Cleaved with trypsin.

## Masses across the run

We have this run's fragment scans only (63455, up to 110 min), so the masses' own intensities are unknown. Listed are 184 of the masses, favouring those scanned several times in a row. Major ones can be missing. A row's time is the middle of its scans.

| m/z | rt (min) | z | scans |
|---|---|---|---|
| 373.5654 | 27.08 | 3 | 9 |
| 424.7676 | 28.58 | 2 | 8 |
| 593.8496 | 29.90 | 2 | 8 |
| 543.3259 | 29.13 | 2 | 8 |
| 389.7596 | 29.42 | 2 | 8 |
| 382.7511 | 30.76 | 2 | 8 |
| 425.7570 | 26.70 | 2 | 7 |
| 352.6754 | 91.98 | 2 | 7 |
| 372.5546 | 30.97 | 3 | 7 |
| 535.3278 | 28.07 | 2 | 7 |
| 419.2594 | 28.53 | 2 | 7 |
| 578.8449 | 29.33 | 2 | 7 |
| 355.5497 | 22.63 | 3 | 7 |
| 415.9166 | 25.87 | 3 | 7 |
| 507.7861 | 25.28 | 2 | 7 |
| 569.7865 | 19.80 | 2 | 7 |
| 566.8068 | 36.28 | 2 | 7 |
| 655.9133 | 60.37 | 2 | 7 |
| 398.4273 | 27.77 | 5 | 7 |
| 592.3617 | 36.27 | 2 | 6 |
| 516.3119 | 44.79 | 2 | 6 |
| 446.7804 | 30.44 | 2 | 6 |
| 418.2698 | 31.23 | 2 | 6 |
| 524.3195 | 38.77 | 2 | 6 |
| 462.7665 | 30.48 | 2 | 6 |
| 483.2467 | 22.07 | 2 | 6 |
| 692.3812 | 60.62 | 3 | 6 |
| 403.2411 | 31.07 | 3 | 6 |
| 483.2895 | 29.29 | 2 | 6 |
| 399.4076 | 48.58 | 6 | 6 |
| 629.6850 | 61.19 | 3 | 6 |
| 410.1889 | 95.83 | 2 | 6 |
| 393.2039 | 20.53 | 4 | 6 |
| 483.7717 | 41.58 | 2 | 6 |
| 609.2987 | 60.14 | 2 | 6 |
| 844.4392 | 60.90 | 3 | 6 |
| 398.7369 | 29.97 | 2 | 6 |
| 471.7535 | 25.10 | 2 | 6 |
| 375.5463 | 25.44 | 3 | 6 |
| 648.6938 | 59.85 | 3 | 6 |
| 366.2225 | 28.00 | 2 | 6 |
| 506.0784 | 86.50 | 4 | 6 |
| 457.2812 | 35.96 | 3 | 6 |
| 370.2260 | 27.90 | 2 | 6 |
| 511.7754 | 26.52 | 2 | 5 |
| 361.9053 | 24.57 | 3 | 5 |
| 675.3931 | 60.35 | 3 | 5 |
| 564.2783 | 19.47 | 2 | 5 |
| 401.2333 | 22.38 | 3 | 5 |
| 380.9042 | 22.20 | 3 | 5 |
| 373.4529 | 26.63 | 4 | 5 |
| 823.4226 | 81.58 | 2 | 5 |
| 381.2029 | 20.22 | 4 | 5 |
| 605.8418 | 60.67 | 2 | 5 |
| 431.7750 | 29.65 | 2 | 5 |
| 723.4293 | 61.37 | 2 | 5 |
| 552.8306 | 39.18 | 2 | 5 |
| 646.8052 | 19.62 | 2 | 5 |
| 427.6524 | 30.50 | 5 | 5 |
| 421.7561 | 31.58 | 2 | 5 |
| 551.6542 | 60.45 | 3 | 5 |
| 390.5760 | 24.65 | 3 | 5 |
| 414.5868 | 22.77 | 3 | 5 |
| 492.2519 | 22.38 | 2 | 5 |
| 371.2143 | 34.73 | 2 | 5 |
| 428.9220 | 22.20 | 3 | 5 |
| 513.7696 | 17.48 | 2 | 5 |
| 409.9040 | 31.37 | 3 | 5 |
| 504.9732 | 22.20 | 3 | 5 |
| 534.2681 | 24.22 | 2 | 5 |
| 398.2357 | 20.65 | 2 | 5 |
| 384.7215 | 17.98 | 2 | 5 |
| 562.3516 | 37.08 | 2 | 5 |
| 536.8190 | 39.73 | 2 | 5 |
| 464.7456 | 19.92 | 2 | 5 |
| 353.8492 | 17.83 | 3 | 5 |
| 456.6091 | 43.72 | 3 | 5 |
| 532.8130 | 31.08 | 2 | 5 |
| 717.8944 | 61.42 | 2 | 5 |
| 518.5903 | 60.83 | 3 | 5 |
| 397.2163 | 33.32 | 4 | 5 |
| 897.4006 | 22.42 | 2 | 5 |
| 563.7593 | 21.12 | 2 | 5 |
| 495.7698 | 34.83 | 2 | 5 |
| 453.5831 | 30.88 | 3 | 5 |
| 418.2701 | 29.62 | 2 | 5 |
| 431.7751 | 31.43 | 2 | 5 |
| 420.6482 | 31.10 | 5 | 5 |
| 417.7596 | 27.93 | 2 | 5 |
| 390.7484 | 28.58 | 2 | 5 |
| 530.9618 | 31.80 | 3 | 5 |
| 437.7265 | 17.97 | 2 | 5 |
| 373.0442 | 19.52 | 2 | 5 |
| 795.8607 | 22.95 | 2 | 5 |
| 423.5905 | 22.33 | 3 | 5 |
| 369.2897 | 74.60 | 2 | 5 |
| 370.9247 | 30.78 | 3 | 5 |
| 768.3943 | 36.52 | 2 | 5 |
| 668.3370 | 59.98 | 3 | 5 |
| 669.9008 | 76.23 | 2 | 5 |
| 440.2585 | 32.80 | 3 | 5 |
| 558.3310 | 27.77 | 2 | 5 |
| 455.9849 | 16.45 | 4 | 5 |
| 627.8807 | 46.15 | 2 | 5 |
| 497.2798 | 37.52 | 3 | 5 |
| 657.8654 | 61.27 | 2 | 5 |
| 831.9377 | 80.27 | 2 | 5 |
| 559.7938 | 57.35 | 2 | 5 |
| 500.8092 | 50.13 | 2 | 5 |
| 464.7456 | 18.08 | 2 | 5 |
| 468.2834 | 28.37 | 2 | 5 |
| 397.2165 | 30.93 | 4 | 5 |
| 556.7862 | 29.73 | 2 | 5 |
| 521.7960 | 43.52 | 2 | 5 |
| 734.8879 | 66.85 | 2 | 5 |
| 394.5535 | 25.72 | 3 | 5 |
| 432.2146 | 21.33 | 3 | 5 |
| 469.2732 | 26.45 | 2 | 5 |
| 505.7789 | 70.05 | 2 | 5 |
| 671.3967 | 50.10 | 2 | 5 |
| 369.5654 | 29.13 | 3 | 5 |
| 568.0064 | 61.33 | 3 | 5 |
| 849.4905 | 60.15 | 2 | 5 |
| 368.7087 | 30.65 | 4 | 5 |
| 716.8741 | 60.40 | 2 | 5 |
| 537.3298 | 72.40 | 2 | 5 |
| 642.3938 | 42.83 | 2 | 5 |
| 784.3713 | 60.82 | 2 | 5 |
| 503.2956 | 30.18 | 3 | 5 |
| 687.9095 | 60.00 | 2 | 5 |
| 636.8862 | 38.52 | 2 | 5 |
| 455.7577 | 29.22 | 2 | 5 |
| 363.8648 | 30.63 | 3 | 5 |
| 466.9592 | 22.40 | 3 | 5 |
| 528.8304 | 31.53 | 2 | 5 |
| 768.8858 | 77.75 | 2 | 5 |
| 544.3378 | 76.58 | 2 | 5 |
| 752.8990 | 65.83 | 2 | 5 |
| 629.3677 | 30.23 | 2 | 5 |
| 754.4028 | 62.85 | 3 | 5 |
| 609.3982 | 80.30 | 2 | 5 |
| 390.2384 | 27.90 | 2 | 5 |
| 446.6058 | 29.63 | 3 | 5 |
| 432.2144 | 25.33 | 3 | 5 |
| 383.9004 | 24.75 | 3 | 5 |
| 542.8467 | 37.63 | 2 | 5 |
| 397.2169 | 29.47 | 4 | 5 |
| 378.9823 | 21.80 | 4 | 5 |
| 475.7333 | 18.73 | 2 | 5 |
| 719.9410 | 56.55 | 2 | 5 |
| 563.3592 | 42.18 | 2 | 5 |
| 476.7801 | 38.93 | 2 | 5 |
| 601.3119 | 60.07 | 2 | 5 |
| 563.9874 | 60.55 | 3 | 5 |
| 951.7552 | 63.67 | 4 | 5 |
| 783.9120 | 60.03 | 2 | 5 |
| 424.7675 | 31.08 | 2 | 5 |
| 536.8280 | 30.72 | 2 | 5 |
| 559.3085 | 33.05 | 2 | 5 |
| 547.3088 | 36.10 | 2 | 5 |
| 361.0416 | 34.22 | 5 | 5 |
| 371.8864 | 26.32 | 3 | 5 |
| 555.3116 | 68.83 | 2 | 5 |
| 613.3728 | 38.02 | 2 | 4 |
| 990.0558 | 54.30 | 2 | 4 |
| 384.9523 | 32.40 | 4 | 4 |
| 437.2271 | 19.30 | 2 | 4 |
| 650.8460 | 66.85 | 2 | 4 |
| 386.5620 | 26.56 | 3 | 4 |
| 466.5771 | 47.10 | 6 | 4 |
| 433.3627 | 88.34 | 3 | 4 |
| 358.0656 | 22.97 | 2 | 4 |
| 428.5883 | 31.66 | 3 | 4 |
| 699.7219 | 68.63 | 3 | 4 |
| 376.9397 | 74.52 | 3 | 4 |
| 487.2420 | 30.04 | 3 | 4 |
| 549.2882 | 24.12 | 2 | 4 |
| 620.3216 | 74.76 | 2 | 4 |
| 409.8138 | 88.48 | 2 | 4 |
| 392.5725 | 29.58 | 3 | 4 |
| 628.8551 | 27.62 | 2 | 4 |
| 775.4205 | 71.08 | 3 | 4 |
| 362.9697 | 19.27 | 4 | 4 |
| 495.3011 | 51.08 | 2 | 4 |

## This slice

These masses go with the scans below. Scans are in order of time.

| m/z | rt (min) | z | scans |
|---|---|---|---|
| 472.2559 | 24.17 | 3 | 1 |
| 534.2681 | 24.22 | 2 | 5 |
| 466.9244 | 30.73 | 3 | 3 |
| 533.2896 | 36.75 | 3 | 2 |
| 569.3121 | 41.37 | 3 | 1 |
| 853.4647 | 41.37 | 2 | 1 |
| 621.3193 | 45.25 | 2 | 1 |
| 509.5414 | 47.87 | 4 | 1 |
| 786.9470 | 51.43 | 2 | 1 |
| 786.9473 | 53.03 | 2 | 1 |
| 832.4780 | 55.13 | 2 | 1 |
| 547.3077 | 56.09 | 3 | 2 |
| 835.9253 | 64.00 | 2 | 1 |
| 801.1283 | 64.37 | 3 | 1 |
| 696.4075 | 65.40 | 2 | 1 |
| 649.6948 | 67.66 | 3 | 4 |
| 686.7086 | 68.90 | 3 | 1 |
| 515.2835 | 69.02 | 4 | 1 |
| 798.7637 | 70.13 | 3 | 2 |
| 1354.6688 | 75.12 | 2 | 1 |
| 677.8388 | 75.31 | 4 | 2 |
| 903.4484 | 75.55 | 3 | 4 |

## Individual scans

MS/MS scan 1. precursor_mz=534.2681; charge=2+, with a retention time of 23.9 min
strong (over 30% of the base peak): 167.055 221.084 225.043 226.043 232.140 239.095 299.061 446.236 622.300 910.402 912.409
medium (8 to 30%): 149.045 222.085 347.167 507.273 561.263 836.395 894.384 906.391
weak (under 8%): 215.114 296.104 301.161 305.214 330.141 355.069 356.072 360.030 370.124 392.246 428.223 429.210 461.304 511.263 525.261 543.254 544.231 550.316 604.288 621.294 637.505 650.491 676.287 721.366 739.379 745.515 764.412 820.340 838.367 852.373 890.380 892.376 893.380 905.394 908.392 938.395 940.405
Proposed peptide: (+304.21)-SDDVN(+0.98)GR
Confidence: 99%
Fragment annotation: 215.114 = y2-NH3 | 232.140 = y2 | 305.214 = cleaved tag | 330.141 = y3-NH3 | 347.167 = y3 | 392.246 = b1 | 428.223 = y4-H2O | 429.210 = y4-NH3 | 446.236 = y4 | 507.273 = b2 | 525.261 = parent-H2O++ | 543.254 = y5-H2O | 544.231 = y5-NH3 | 561.263 = y5 | 604.288 = b3-H2O | 622.300 = b3 | 676.287 = y6 | 721.366 = b4 | 836.395 = b5

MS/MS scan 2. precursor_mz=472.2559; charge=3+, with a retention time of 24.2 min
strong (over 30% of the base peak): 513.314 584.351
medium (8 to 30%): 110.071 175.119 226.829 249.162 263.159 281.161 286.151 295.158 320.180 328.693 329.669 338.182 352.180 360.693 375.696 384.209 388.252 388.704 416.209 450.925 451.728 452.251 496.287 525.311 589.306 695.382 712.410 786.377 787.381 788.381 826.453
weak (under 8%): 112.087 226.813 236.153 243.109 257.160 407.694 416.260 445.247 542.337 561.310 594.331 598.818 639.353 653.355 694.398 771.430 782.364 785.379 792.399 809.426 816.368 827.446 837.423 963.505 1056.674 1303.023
Proposed peptide: (+304.21)-M(+15.99)HNQAPIQR
Confidence: 99%
Fragment annotation: 110.071 = Imm-H | 112.087 = Imm-R-NH3 | 175.119 = y1 | 243.109 = int NQ | 257.160 = y4++ | 286.151 = y2-NH3 | 295.158 = b2++ | 352.180 = b3++ | 407.694 = b4-NH3++ | 416.209 = b4++ | 416.260 = y3 | 450.925 = parent-CH4SO+++ | 451.728 = b5++ | 452.251 = b1 | 496.287 = y4-NH3 | 513.314 = y4 | 525.311 = b2-CH4SO | 561.310 = a2 | 584.351 = y5 | 589.306 = b2 | 639.353 = b3-CH4SO | 695.382 = y6-NH3 | 712.410 = y6 | 809.426 = y7-NH3 | 826.453 = y7 | 963.505 = y8

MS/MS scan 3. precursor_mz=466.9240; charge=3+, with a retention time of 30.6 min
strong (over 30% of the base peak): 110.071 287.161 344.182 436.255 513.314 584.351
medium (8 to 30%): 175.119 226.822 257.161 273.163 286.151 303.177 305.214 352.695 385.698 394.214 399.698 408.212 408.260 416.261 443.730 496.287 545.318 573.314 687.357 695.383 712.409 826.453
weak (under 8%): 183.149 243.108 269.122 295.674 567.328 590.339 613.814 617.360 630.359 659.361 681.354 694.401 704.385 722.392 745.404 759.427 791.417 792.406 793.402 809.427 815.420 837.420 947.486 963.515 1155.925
Relative to scan 2, the neutral mass is about 16.00 Da lighter. Recurring here: scan 2's y1, y3, y4, y4++, y5, y6, y7 and y8. Moved by the same mass, divided by the ion's charge: scan 2's b1 to 436.255, b2 to 573.314, b2++ to 287.161, b3++ to 344.182, b4++ to 408.212.
Proposed peptide: (+304.21)-MHNQAPIQR
Confidence: 99%
Fragment annotation: 110.071 = Imm-H | 175.119 = y1 | 243.108 = int NQ | 257.161 = y4++ | 286.151 = y2-NH3 | 287.161 = b2++ | 303.177 = y2 | 305.214 = cleaved tag | 344.182 = b3++ | 399.698 = b4-NH3++ | 408.212 = b4++ | 408.260 = a1 | 416.261 = y3 | 436.255 = b1 | 443.730 = b5++ | 496.287 = y4-NH3 | 513.314 = y4 | 545.318 = a2 | 567.328 = y5-NH3 | 573.314 = b2 | 584.351 = y5 | 659.361 = a3 | 687.357 = b3 | 695.383 = y6-NH3 | 712.409 = y6 | 809.427 = y7-NH3 | 815.420 = b4 | 826.453 = y7 | 963.515 = y8

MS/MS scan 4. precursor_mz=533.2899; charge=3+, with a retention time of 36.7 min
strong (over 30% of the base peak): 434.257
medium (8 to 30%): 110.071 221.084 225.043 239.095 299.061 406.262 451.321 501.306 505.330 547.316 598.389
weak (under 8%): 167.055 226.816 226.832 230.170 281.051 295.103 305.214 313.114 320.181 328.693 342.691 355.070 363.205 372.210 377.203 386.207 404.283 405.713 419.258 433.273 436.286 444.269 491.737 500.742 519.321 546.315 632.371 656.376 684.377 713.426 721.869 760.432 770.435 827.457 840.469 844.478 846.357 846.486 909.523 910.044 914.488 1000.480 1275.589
Proposed peptide: (+304.21)-GGQHSGGN(+0.98)FK(+304.21)
Confidence: 99%
Fragment annotation: 110.071 = Imm-H | 305.214 = cleaved tag | 342.691 = b4++ | 377.203 = b5-H2O++ | 386.207 = b5++ | 405.713 = b6-H2O++ | 419.258 = b2 | 451.321 = y1 | 491.737 = b8-H2O++ | 500.742 = b8++ | 519.321 = a3 | 547.316 = b3 | 598.389 = y2 | 656.376 = a4 | 684.377 = b4 | 770.435 = y4 | 827.457 = y5 | 914.488 = y6 | 1000.480 = b8

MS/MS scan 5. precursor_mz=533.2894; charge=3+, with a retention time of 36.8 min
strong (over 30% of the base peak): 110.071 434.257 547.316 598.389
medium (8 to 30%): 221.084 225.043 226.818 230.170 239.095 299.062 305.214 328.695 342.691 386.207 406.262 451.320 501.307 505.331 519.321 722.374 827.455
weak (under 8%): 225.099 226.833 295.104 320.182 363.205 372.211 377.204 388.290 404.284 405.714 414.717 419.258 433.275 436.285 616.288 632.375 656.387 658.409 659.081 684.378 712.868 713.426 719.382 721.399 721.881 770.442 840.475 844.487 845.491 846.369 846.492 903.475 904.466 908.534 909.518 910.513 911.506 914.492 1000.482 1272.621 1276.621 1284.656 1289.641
The same precursor as scan 4 and at about the same time. Recurring here: scan 4's b4++, b5++, b8, y1, y2, y4, y5 and y6.
Proposed peptide: (+304.21)-GGQHSGGN(+0.98)FK(+304.21)
Confidence: 99%
Fragment annotation: 110.071 = Imm-H | 305.214 = cleaved tag | 342.691 = b4++ | 377.204 = b5-H2O++ | 386.207 = b5++ | 405.714 = b6-H2O++ | 414.717 = b6++ | 419.258 = b2 | 451.320 = y1 | 519.321 = a3 | 547.316 = b3 | 598.389 = y2 | 684.378 = b4 | 770.442 = y4 | 827.455 = y5 | 914.492 = y6 | 1000.482 = b8

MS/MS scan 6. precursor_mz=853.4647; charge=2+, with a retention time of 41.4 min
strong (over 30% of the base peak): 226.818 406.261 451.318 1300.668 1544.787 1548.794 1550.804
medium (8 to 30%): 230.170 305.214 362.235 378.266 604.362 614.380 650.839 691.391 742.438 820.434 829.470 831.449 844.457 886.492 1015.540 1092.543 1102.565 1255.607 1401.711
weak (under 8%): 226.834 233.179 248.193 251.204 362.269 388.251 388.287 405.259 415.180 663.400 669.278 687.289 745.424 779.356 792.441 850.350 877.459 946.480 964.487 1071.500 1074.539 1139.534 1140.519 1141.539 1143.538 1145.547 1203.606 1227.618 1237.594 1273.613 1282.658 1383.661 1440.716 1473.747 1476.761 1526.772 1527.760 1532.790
Proposed peptide: (+304.21)-TPTSEGSQYK(+304.21)
Confidence: 99%
Fragment annotation: 305.214 = cleaved tag | 378.266 = a1 | 406.261 = b1 | 415.180 = int PTSE | 451.318 = y1 | 604.362 = b3 | 614.380 = y2 | 650.839 = y9++ | 663.400 = a4 | 691.391 = b4 | 742.438 = y3 | 792.441 = a5 | 820.434 = b5 | 829.470 = y4 | 844.457 = parent-H2O++ | 877.459 = b6 | 886.492 = y5 | 946.480 = b7-H2O | 964.487 = b7 | 1015.540 = y6 | 1074.539 = b8-H2O | 1092.543 = b8 | 1102.565 = y7 | 1203.606 = y8 | 1227.618 = a9 | 1237.594 = b9-H2O | 1255.607 = b9 | 1282.658 = y9-H2O | 1300.668 = y9

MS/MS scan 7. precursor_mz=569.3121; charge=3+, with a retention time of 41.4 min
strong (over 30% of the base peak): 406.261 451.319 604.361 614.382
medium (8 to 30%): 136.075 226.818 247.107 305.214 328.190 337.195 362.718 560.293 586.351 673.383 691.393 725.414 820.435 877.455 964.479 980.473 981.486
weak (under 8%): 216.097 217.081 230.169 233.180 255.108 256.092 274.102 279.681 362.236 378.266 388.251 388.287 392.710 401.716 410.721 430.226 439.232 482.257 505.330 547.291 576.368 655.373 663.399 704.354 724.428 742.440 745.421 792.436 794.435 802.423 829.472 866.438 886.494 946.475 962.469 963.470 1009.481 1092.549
The same neutral mass as scan 6, in a different charge state and at about the same time. The peaks in common include scan 6's b5, b6, b8, y1, y2, y3, y4 and y5.
Proposed peptide: (+304.21)-TPTSEGSQYK(+304.21)
Confidence: 99%
Fragment annotation: 136.075 = Imm-Y | 216.097 = int SQ | 217.081 = int SE | 256.092 = int SEG-H2O | 274.102 = int SEG | 305.214 = cleaved tag | 378.266 = a1 | 406.261 = b1 | 451.319 = y1 | 576.368 = a3 | 586.351 = b3-H2O | 604.361 = b3 | 614.382 = y2 | 663.399 = a4 | 673.383 = b4-H2O | 691.393 = b4 | 724.428 = y3-H2O | 725.414 = y3-NH3 | 742.440 = y3 | 792.436 = a5 | 802.423 = b5-H2O | 820.435 = b5 | 829.472 = y4 | 877.455 = b6 | 886.494 = y5 | 946.475 = b7-H2O | 1092.549 = b8

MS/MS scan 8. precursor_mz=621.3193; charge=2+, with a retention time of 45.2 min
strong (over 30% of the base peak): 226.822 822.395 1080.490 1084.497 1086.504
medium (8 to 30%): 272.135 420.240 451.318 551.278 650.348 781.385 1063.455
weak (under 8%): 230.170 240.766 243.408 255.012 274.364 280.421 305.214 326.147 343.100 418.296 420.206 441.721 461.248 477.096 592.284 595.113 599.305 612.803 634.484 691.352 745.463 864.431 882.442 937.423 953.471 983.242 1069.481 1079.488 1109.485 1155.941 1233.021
Proposed peptide: (+304.21)-DMVMTANR
Confidence: 99%
Fragment annotation: 272.135 = y2-NH3 | 305.214 = cleaved tag | 420.240 = b1 | 461.248 = y4 | 551.278 = b2 | 592.284 = y5 | 612.803 = parent-NH3++ | 650.348 = b3 | 691.352 = y6 | 781.385 = b4 | 822.395 = y7 | 864.431 = b5-H2O | 882.442 = b5 | 953.471 = b6

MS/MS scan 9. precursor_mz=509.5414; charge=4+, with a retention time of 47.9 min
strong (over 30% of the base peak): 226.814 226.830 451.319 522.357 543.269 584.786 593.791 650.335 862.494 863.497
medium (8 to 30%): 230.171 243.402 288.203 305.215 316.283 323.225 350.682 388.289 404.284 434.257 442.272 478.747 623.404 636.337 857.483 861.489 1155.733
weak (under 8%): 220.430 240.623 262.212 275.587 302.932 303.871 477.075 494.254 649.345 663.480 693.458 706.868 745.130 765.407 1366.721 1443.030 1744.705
Proposed peptide: (+304.21)-RDHNEETLLTAK(+304.21)
Confidence: 98%
Fragment annotation: 305.215 = cleaved tag | 451.319 = y1 | 478.747 = b5++ | 522.357 = y2 | 543.269 = b6++ | 584.786 = b7-H2O++ | 593.791 = b7++ | 623.404 = y3 | 650.335 = b8++

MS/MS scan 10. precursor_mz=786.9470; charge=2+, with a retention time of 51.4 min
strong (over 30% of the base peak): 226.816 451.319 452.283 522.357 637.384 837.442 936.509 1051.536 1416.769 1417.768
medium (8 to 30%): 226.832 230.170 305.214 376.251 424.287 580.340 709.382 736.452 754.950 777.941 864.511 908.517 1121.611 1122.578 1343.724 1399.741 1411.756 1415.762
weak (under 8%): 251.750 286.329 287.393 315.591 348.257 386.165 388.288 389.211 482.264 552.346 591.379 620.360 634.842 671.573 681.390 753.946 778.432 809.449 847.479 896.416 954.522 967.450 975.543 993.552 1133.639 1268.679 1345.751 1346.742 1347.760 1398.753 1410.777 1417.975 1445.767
Proposed peptide: (+304.21)-FQEQVN(+0.98)AK(+304.21)
Confidence: 99%
Fragment annotation: 305.214 = cleaved tag | 386.165 = int QEQ | 424.287 = a1 | 451.319 = y1 | 452.283 = b1 | 522.357 = y2 | 552.346 = a2 | 580.340 = b2 | 620.360 = y3-NH3 | 637.384 = y3 | 681.390 = a3 | 709.382 = b3 | 736.452 = y4 | 777.941 = parent-H2O++ | 778.432 = parent-NH3++ | 809.449 = a4 | 837.442 = b4 | 847.479 = y5-NH3 | 864.511 = y5 | 908.517 = a5 | 936.509 = b5 | 975.543 = y6-H2O | 993.552 = y6 | 1051.536 = b6 | 1121.611 = y7 | 1122.578 = b7

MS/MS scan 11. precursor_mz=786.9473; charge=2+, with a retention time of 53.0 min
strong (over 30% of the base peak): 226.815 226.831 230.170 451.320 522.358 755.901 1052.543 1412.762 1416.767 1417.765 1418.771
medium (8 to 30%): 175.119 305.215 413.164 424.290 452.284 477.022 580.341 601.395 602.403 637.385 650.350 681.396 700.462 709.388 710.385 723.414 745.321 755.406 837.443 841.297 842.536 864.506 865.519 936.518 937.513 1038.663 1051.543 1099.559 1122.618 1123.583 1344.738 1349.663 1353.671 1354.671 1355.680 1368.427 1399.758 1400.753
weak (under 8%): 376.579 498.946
The same precursor as scan 10, but 2 min later. Recurring here: that scan's b3, b4, b5, b6, y1, y2, y3 and y5.
Proposed peptide: (+304.21)-FQEQVN(+0.98)AK(+304.21)
Confidence: 99%
Fragment annotation: 305.215 = cleaved tag | 424.290 = a1 | 451.320 = y1 | 452.284 = b1 | 522.358 = y2 | 580.341 = b2 | 637.385 = y3 | 681.396 = a3 | 709.388 = b3 | 837.443 = b4 | 864.506 = y5 | 936.518 = b5 | 937.513 = b5 isotope | 1051.543 = b6

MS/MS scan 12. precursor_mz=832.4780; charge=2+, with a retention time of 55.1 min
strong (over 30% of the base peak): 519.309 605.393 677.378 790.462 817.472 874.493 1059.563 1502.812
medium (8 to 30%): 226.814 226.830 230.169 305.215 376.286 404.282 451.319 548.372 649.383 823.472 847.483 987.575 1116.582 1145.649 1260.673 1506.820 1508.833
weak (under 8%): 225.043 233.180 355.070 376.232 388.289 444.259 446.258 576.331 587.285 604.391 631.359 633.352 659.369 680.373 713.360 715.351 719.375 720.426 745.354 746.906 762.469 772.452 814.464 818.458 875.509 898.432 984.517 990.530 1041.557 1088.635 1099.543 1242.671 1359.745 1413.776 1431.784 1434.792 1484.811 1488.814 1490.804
Proposed peptide: (+304.21)-VDGTLGPDGPK(+304.21)
Confidence: 99%
Fragment annotation: 305.215 = cleaved tag | 376.286 = a1 | 404.282 = b1 | 451.319 = y1 | 519.309 = b2 | 548.372 = y2 | 576.331 = b3 | 605.393 = y3 | 649.383 = a4 | 659.369 = b4-H2O | 677.378 = b4 | 720.426 = y4 | 762.469 = a5 | 772.452 = b5-H2O | 790.462 = b5 | 817.472 = y5 | 823.472 = parent-H2O++ | 847.483 = b6 | 874.493 = y6 | 987.575 = y7 | 1041.557 = b8-H2O | 1059.563 = b8 | 1088.635 = y8 | 1116.582 = b9 | 1145.649 = y9 | 1242.671 = y10-H2O | 1260.673 = y10

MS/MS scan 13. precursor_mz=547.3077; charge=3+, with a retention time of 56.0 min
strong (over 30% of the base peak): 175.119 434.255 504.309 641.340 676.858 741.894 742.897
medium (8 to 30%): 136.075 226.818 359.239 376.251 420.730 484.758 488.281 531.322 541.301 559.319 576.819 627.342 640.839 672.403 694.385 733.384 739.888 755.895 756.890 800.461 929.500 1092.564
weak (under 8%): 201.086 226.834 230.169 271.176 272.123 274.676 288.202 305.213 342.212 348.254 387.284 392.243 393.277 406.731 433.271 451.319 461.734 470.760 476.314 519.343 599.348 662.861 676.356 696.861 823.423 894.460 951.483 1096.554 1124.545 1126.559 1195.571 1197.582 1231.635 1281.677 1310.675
Proposed peptide: (+304.21)-SRYEQLAEAIR
Confidence: 99%
Fragment annotation: 136.075 = Imm-Y | 175.119 = y1 | 201.086 = int AE | 271.176 = y2-NH3 | 272.123 = int AEA | 274.676 = b2++ | 288.202 = y2 | 305.213 = cleaved tag | 342.212 = y3-NH3 | 359.239 = y3 | 392.243 = b1 | 420.730 = b4++ | 484.758 = b5++ | 488.281 = y4 | 531.322 = b2-NH3 | 541.301 = b6++ | 559.319 = y5 | 576.819 = b7++ | 641.340 = b8++ | 672.403 = y6 | 676.858 = b9++ | 694.385 = b3-NH3 | 800.461 = y7 | 823.423 = b4-NH3 | 929.500 = y8 | 951.483 = b5-NH3 | 1092.564 = y9 | 1231.635 = y10-NH3 | 1281.677 = b8

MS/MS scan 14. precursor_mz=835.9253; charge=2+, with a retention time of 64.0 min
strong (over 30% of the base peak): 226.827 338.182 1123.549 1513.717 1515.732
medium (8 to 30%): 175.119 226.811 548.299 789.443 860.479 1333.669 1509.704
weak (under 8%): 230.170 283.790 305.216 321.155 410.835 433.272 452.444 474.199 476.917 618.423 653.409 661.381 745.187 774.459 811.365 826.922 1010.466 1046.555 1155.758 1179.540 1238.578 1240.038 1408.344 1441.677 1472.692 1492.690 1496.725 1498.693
Proposed peptide: (+304.21)-QDIQAWTADYR
Confidence: 99%
Fragment annotation: 175.119 = y1 | 305.216 = cleaved tag | 321.155 = y2-NH3 | 338.182 = y2 | 433.272 = b1 | 474.199 = int WTAD | 548.299 = b2 | 661.381 = b3 | 789.443 = b4 | 811.365 = y6 | 826.922 = parent-H2O++ | 860.479 = b5 | 1010.466 = y8 | 1046.555 = b6 | 1123.549 = y9 | 1238.578 = y10 | 1333.669 = b9 | 1496.725 = b10

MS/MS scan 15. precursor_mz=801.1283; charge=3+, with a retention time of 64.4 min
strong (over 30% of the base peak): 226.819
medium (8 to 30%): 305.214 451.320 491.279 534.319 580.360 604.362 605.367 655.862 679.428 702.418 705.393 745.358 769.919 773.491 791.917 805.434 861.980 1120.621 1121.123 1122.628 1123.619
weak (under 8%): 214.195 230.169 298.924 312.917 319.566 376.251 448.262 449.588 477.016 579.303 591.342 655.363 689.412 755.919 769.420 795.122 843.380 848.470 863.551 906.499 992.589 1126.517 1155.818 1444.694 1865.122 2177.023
Proposed peptide: (+304.21)-SK(+304.21)GAN(+0.98)NEVEALVEK(+304.21)
Confidence: 90%
Fragment annotation: 305.214 = cleaved tag | 451.320 = y1 | 534.319 = b5++ | 580.360 = y2 | 591.342 = b6++ | 655.862 = b7++ | 679.428 = y3 | 705.393 = b8++ | 769.919 = b9++ | 795.122 = parent-H2O+++ | 805.434 = b10++ | 861.980 = b11++ | 863.551 = y5 | 992.589 = y6

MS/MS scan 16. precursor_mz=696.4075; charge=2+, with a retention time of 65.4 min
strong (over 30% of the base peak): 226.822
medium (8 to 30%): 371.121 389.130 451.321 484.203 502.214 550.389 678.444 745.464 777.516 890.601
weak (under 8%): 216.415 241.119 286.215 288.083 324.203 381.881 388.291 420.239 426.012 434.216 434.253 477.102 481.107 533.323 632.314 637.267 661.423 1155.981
Proposed peptide: DGDTLLVQVK(+304.21)
Confidence: 99%
Fragment annotation: 288.083 = b3 | 371.121 = b4-H2O | 389.130 = b4 | 451.321 = y1 | 484.203 = b5-H2O | 502.214 = b5 | 550.389 = y2 | 661.423 = y3-NH3 | 678.444 = y3 | 777.516 = y4 | 890.601 = y5

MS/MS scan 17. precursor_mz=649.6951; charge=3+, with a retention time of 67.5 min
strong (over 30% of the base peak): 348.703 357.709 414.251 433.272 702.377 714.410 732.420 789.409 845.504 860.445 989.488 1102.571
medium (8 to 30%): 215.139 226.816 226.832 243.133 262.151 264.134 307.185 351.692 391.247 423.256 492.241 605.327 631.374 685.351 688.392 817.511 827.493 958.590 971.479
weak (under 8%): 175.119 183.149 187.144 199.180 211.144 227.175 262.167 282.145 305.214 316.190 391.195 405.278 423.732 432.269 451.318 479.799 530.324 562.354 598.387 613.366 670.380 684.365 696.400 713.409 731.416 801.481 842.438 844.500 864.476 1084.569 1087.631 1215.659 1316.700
Proposed peptide: (+304.21)-QPTTIIEASPLTESR
Confidence: 99%
Fragment annotation: 175.119 = y1 | 183.149 = int PL-CO | 187.144 = int TI-CO | 199.180 = int II-CO | 211.144 = int PL | 215.139 = int TI | 227.175 = int II | 243.133 = int IE | 262.151 = y2 | 305.214 = cleaved tag | 351.692 = y6++ | 391.195 = y3 | 405.278 = a1 | 433.272 = b1 | 492.241 = y4 | 530.324 = b2 | 605.327 = y5 | 613.366 = b3-H2O | 631.374 = b3 | 684.365 = y6-H2O | 685.351 = y6-NH3 | 702.377 = y6 | 714.410 = b4-H2O | 732.420 = b4 | 789.409 = y7 | 817.511 = a5 | 827.493 = b5-H2O | 842.438 = y8-H2O | 845.504 = b5 | 860.445 = y8 | 958.590 = b6 | 971.479 = y9-H2O | 989.488 = y9 | 1084.569 = y10-H2O | 1087.631 = b7 | 1102.571 = y10 | 1215.659 = y11 | 1316.700 = y12

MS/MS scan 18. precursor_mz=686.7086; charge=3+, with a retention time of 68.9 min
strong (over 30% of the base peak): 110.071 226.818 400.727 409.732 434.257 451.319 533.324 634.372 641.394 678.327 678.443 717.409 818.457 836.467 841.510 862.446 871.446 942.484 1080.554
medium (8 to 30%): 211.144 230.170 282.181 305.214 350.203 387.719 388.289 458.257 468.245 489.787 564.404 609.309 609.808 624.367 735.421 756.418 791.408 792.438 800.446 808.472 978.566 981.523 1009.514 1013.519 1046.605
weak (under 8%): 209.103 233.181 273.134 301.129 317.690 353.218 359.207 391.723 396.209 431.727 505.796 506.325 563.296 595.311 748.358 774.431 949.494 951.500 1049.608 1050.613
Proposed peptide: (+304.21)-EEDLAFAHYNLK(+304.21)
Confidence: 99%
Fragment annotation: 110.071 = Imm-H | 305.214 = cleaved tag | 434.257 = b1 | 451.319 = y1 | 489.787 = y5++ | 563.296 = b2 | 564.404 = y2 | 609.309 = b8++ | 609.808 = b8++ isotope | 678.327 = b3 | 678.443 = y3 | 791.408 = b4 | 841.510 = y4 | 862.446 = b5 | 978.566 = y5 | 981.523 = a6 | 1009.514 = b6 | 1049.608 = y6 | 1050.613 = y6 isotope | 1080.554 = b7

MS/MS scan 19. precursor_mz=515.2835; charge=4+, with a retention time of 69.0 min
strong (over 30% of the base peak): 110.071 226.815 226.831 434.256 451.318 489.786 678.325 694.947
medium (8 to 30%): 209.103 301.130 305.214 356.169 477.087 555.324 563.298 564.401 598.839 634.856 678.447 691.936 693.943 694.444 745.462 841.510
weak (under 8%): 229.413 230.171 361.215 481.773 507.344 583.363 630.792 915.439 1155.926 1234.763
The same neutral mass as scan 18, at another charge and at about the same time. The peaks in common include scan 18's b1, b2, b3, y1, y2, y3, y4 and y5++.
Proposed peptide: (+304.21)-EEDLAFAHYNLK(+304.21)
Confidence: 99%
Fragment annotation: 110.071 = Imm-H | 209.103 = int AH | 301.130 = int HY | 305.214 = cleaved tag | 356.169 = int FAH | 434.256 = b1 | 451.318 = y1 | 489.786 = y5++ | 563.298 = b2 | 564.401 = y2 | 598.839 = y7++ | 678.325 = b3 | 678.447 = y3 | 841.510 = y4

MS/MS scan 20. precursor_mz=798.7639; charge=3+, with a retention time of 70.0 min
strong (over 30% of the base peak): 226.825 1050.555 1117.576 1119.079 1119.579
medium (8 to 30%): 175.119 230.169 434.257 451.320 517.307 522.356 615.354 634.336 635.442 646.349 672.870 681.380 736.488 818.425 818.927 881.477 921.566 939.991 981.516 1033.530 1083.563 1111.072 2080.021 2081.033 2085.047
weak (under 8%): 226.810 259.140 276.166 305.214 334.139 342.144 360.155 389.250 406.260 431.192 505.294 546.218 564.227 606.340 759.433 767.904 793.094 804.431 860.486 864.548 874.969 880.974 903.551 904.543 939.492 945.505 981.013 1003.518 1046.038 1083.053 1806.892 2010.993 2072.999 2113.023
Proposed peptide: (+304.21)-EAEYK(+304.21)DW(+3.99)TIEQITR
Confidence: 90%
Fragment annotation: 175.119 = y1 | 259.140 = y2-NH3 | 276.166 = y2 | 305.214 = cleaved tag | 389.250 = y3 | 406.260 = a1 | 434.257 = b1 | 505.294 = b2 | 517.307 = y4 | 606.340 = a3 | 615.354 = b5++ | 634.336 = b3 | 646.349 = y5 | 672.870 = b6++ | 759.433 = y6 | 767.904 = b7++ | 793.094 = parent-NH3+++ | 818.425 = b8++ | 818.927 = b8++ isotope | 860.486 = y7 | 874.969 = b9++ | 880.974 = y11++ | 881.477 = y11++ isotope | 939.492 = b10++ | 945.505 = y12++ | 981.013 = y13++ | 1003.518 = b11++ | 1033.530 = y8-NH3 | 1050.555 = y8

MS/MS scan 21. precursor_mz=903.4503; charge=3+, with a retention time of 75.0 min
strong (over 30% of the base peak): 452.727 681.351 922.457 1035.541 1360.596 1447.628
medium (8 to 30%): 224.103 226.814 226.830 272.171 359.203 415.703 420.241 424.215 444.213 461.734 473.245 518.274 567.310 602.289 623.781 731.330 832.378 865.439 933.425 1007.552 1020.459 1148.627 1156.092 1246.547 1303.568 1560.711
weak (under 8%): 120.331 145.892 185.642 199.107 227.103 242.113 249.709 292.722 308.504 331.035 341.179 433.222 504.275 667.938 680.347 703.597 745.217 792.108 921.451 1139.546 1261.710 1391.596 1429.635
Proposed peptide: (+304.21)-DFNPSGIILSGGPESTTEENSPR
Confidence: 99%
Fragment annotation: 199.107 = int PE-CO | 224.103 = int PSG-H2O | 227.103 = int PE | 242.113 = int PSG | 272.171 = y2 | 359.203 = y3 | 420.241 = b1 | 473.245 = y4 | 567.310 = b2 | 602.289 = y5 | 623.781 = y11++ | 681.351 = b3 | 731.330 = y6 | 832.378 = y7 | 865.439 = b5 | 922.457 = b6 | 933.425 = y8 | 1007.552 = a7 | 1020.459 = y9 | 1035.541 = b7 | 1148.627 = b8 | 1246.547 = y11 | 1261.710 = b9 | 1303.568 = y12 | 1360.596 = y13 | 1447.628 = y14 | 1560.711 = y15

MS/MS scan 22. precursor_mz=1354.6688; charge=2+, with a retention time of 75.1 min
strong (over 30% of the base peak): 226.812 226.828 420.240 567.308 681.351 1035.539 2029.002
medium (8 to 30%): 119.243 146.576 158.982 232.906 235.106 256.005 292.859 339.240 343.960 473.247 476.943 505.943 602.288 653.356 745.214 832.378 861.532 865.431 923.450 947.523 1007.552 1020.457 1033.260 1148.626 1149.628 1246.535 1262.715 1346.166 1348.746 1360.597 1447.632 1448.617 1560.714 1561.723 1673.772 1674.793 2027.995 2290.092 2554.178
The same neutral mass as scan 21, at another charge and at about the same time. Shared peaks include that scan's y4, y5, y7, y9, y11, y13, y14 and y15.
Proposed peptide: (+304.21)-DFNPSGIILSGGPESTTEENSPR
Confidence: 99%
Fragment annotation: 420.240 = b1 | 473.247 = y4 | 567.308 = b2 | 602.288 = y5 | 653.356 = a3 | 681.351 = b3 | 832.378 = y7 | 865.431 = b5 | 1007.552 = a7 | 1020.457 = y9 | 1035.539 = b7 | 1148.626 = b8 | 1149.628 = b8 isotope | 1246.535 = y11 | 1346.166 = parent-NH3++ | 1348.746 = b10 | 1360.597 = y13 | 1447.632 = y14 | 1560.714 = y15 | 1561.723 = y15 isotope | 1673.772 = y16 | 2027.995 = y20

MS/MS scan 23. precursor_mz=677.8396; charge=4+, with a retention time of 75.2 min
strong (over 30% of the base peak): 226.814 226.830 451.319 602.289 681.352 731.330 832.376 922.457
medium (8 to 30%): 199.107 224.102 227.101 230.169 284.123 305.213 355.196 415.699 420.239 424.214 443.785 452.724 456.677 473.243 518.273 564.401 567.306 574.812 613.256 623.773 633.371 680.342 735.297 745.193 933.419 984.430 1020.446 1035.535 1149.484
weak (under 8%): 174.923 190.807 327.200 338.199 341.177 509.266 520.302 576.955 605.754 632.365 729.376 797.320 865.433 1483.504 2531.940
The same neutral mass as scan 21, at another charge and at about the same time. The peaks in common include scan 21's b7, y4, y5, y6, y7, y8, y9 and y11++.
Proposed peptide: (+304.21)-DFNPSGIILSGGPESTTEENSPR
Confidence: 99%
Fragment annotation: 199.107 = int PE-CO | 227.101 = int PE | 284.123 = int GPE | 305.213 = cleaved tag | 355.196 = int PSGI | 420.239 = b1 | 473.243 = y4 | 567.306 = b2 | 602.289 = y5 | 623.773 = y11++ | 681.352 = b3 | 731.330 = y6 | 832.376 = y7 | 865.433 = b5 | 922.457 = b6 | 933.419 = y8 | 1020.446 = y9 | 1035.535 = b7 | 1149.484 = y10

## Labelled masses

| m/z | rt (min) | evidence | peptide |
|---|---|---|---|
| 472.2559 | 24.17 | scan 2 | (+304.21)-M(+15.99)HNQAPIQR |
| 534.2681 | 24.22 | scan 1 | (+304.21)-SDDVN(+0.98)GR |
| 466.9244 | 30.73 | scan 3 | (+304.21)-MHNQAPIQR |
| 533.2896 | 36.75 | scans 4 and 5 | (+304.21)-GGQHSGGN(+0.98)FK(+304.21) |
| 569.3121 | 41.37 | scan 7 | (+304.21)-TPTSEGSQYK(+304.21) |
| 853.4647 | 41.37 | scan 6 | (+304.21)-TPTSEGSQYK(+304.21) |
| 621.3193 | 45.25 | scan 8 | (+304.21)-DMVMTANR |
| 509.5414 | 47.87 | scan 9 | (+304.21)-RDHNEETLLTAK(+304.21) |
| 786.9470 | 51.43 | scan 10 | (+304.21)-FQEQVN(+0.98)AK(+304.21) |
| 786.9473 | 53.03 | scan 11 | (+304.21)-FQEQVN(+0.98)AK(+304.21) |
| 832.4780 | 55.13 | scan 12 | (+304.21)-VDGTLGPDGPK(+304.21) |
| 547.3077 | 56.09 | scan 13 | (+304.21)-SRYEQLAEAIR |
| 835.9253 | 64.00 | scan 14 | (+304.21)-QDIQAWTADYR |
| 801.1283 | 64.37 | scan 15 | (+304.21)-SK(+304.21)GAN(+0.98)NEVEALVEK(+304.21) |
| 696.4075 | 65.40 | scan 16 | DGDTLLVQVK(+304.21) |
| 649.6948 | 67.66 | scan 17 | (+304.21)-QPTTIIEASPLTESR |
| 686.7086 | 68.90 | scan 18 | (+304.21)-EEDLAFAHYNLK(+304.21) |
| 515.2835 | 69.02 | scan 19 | (+304.21)-EEDLAFAHYNLK(+304.21) |
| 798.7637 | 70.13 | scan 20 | (+304.21)-EAEYK(+304.21)DW(+3.99)TIEQITR |
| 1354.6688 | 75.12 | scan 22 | (+304.21)-DFNPSGIILSGGPESTTEENSPR |
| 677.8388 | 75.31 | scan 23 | (+304.21)-DFNPSGIILSGGPESTTEENSPR |
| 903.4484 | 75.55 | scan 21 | (+304.21)-DFNPSGIILSGGPESTTEENSPR |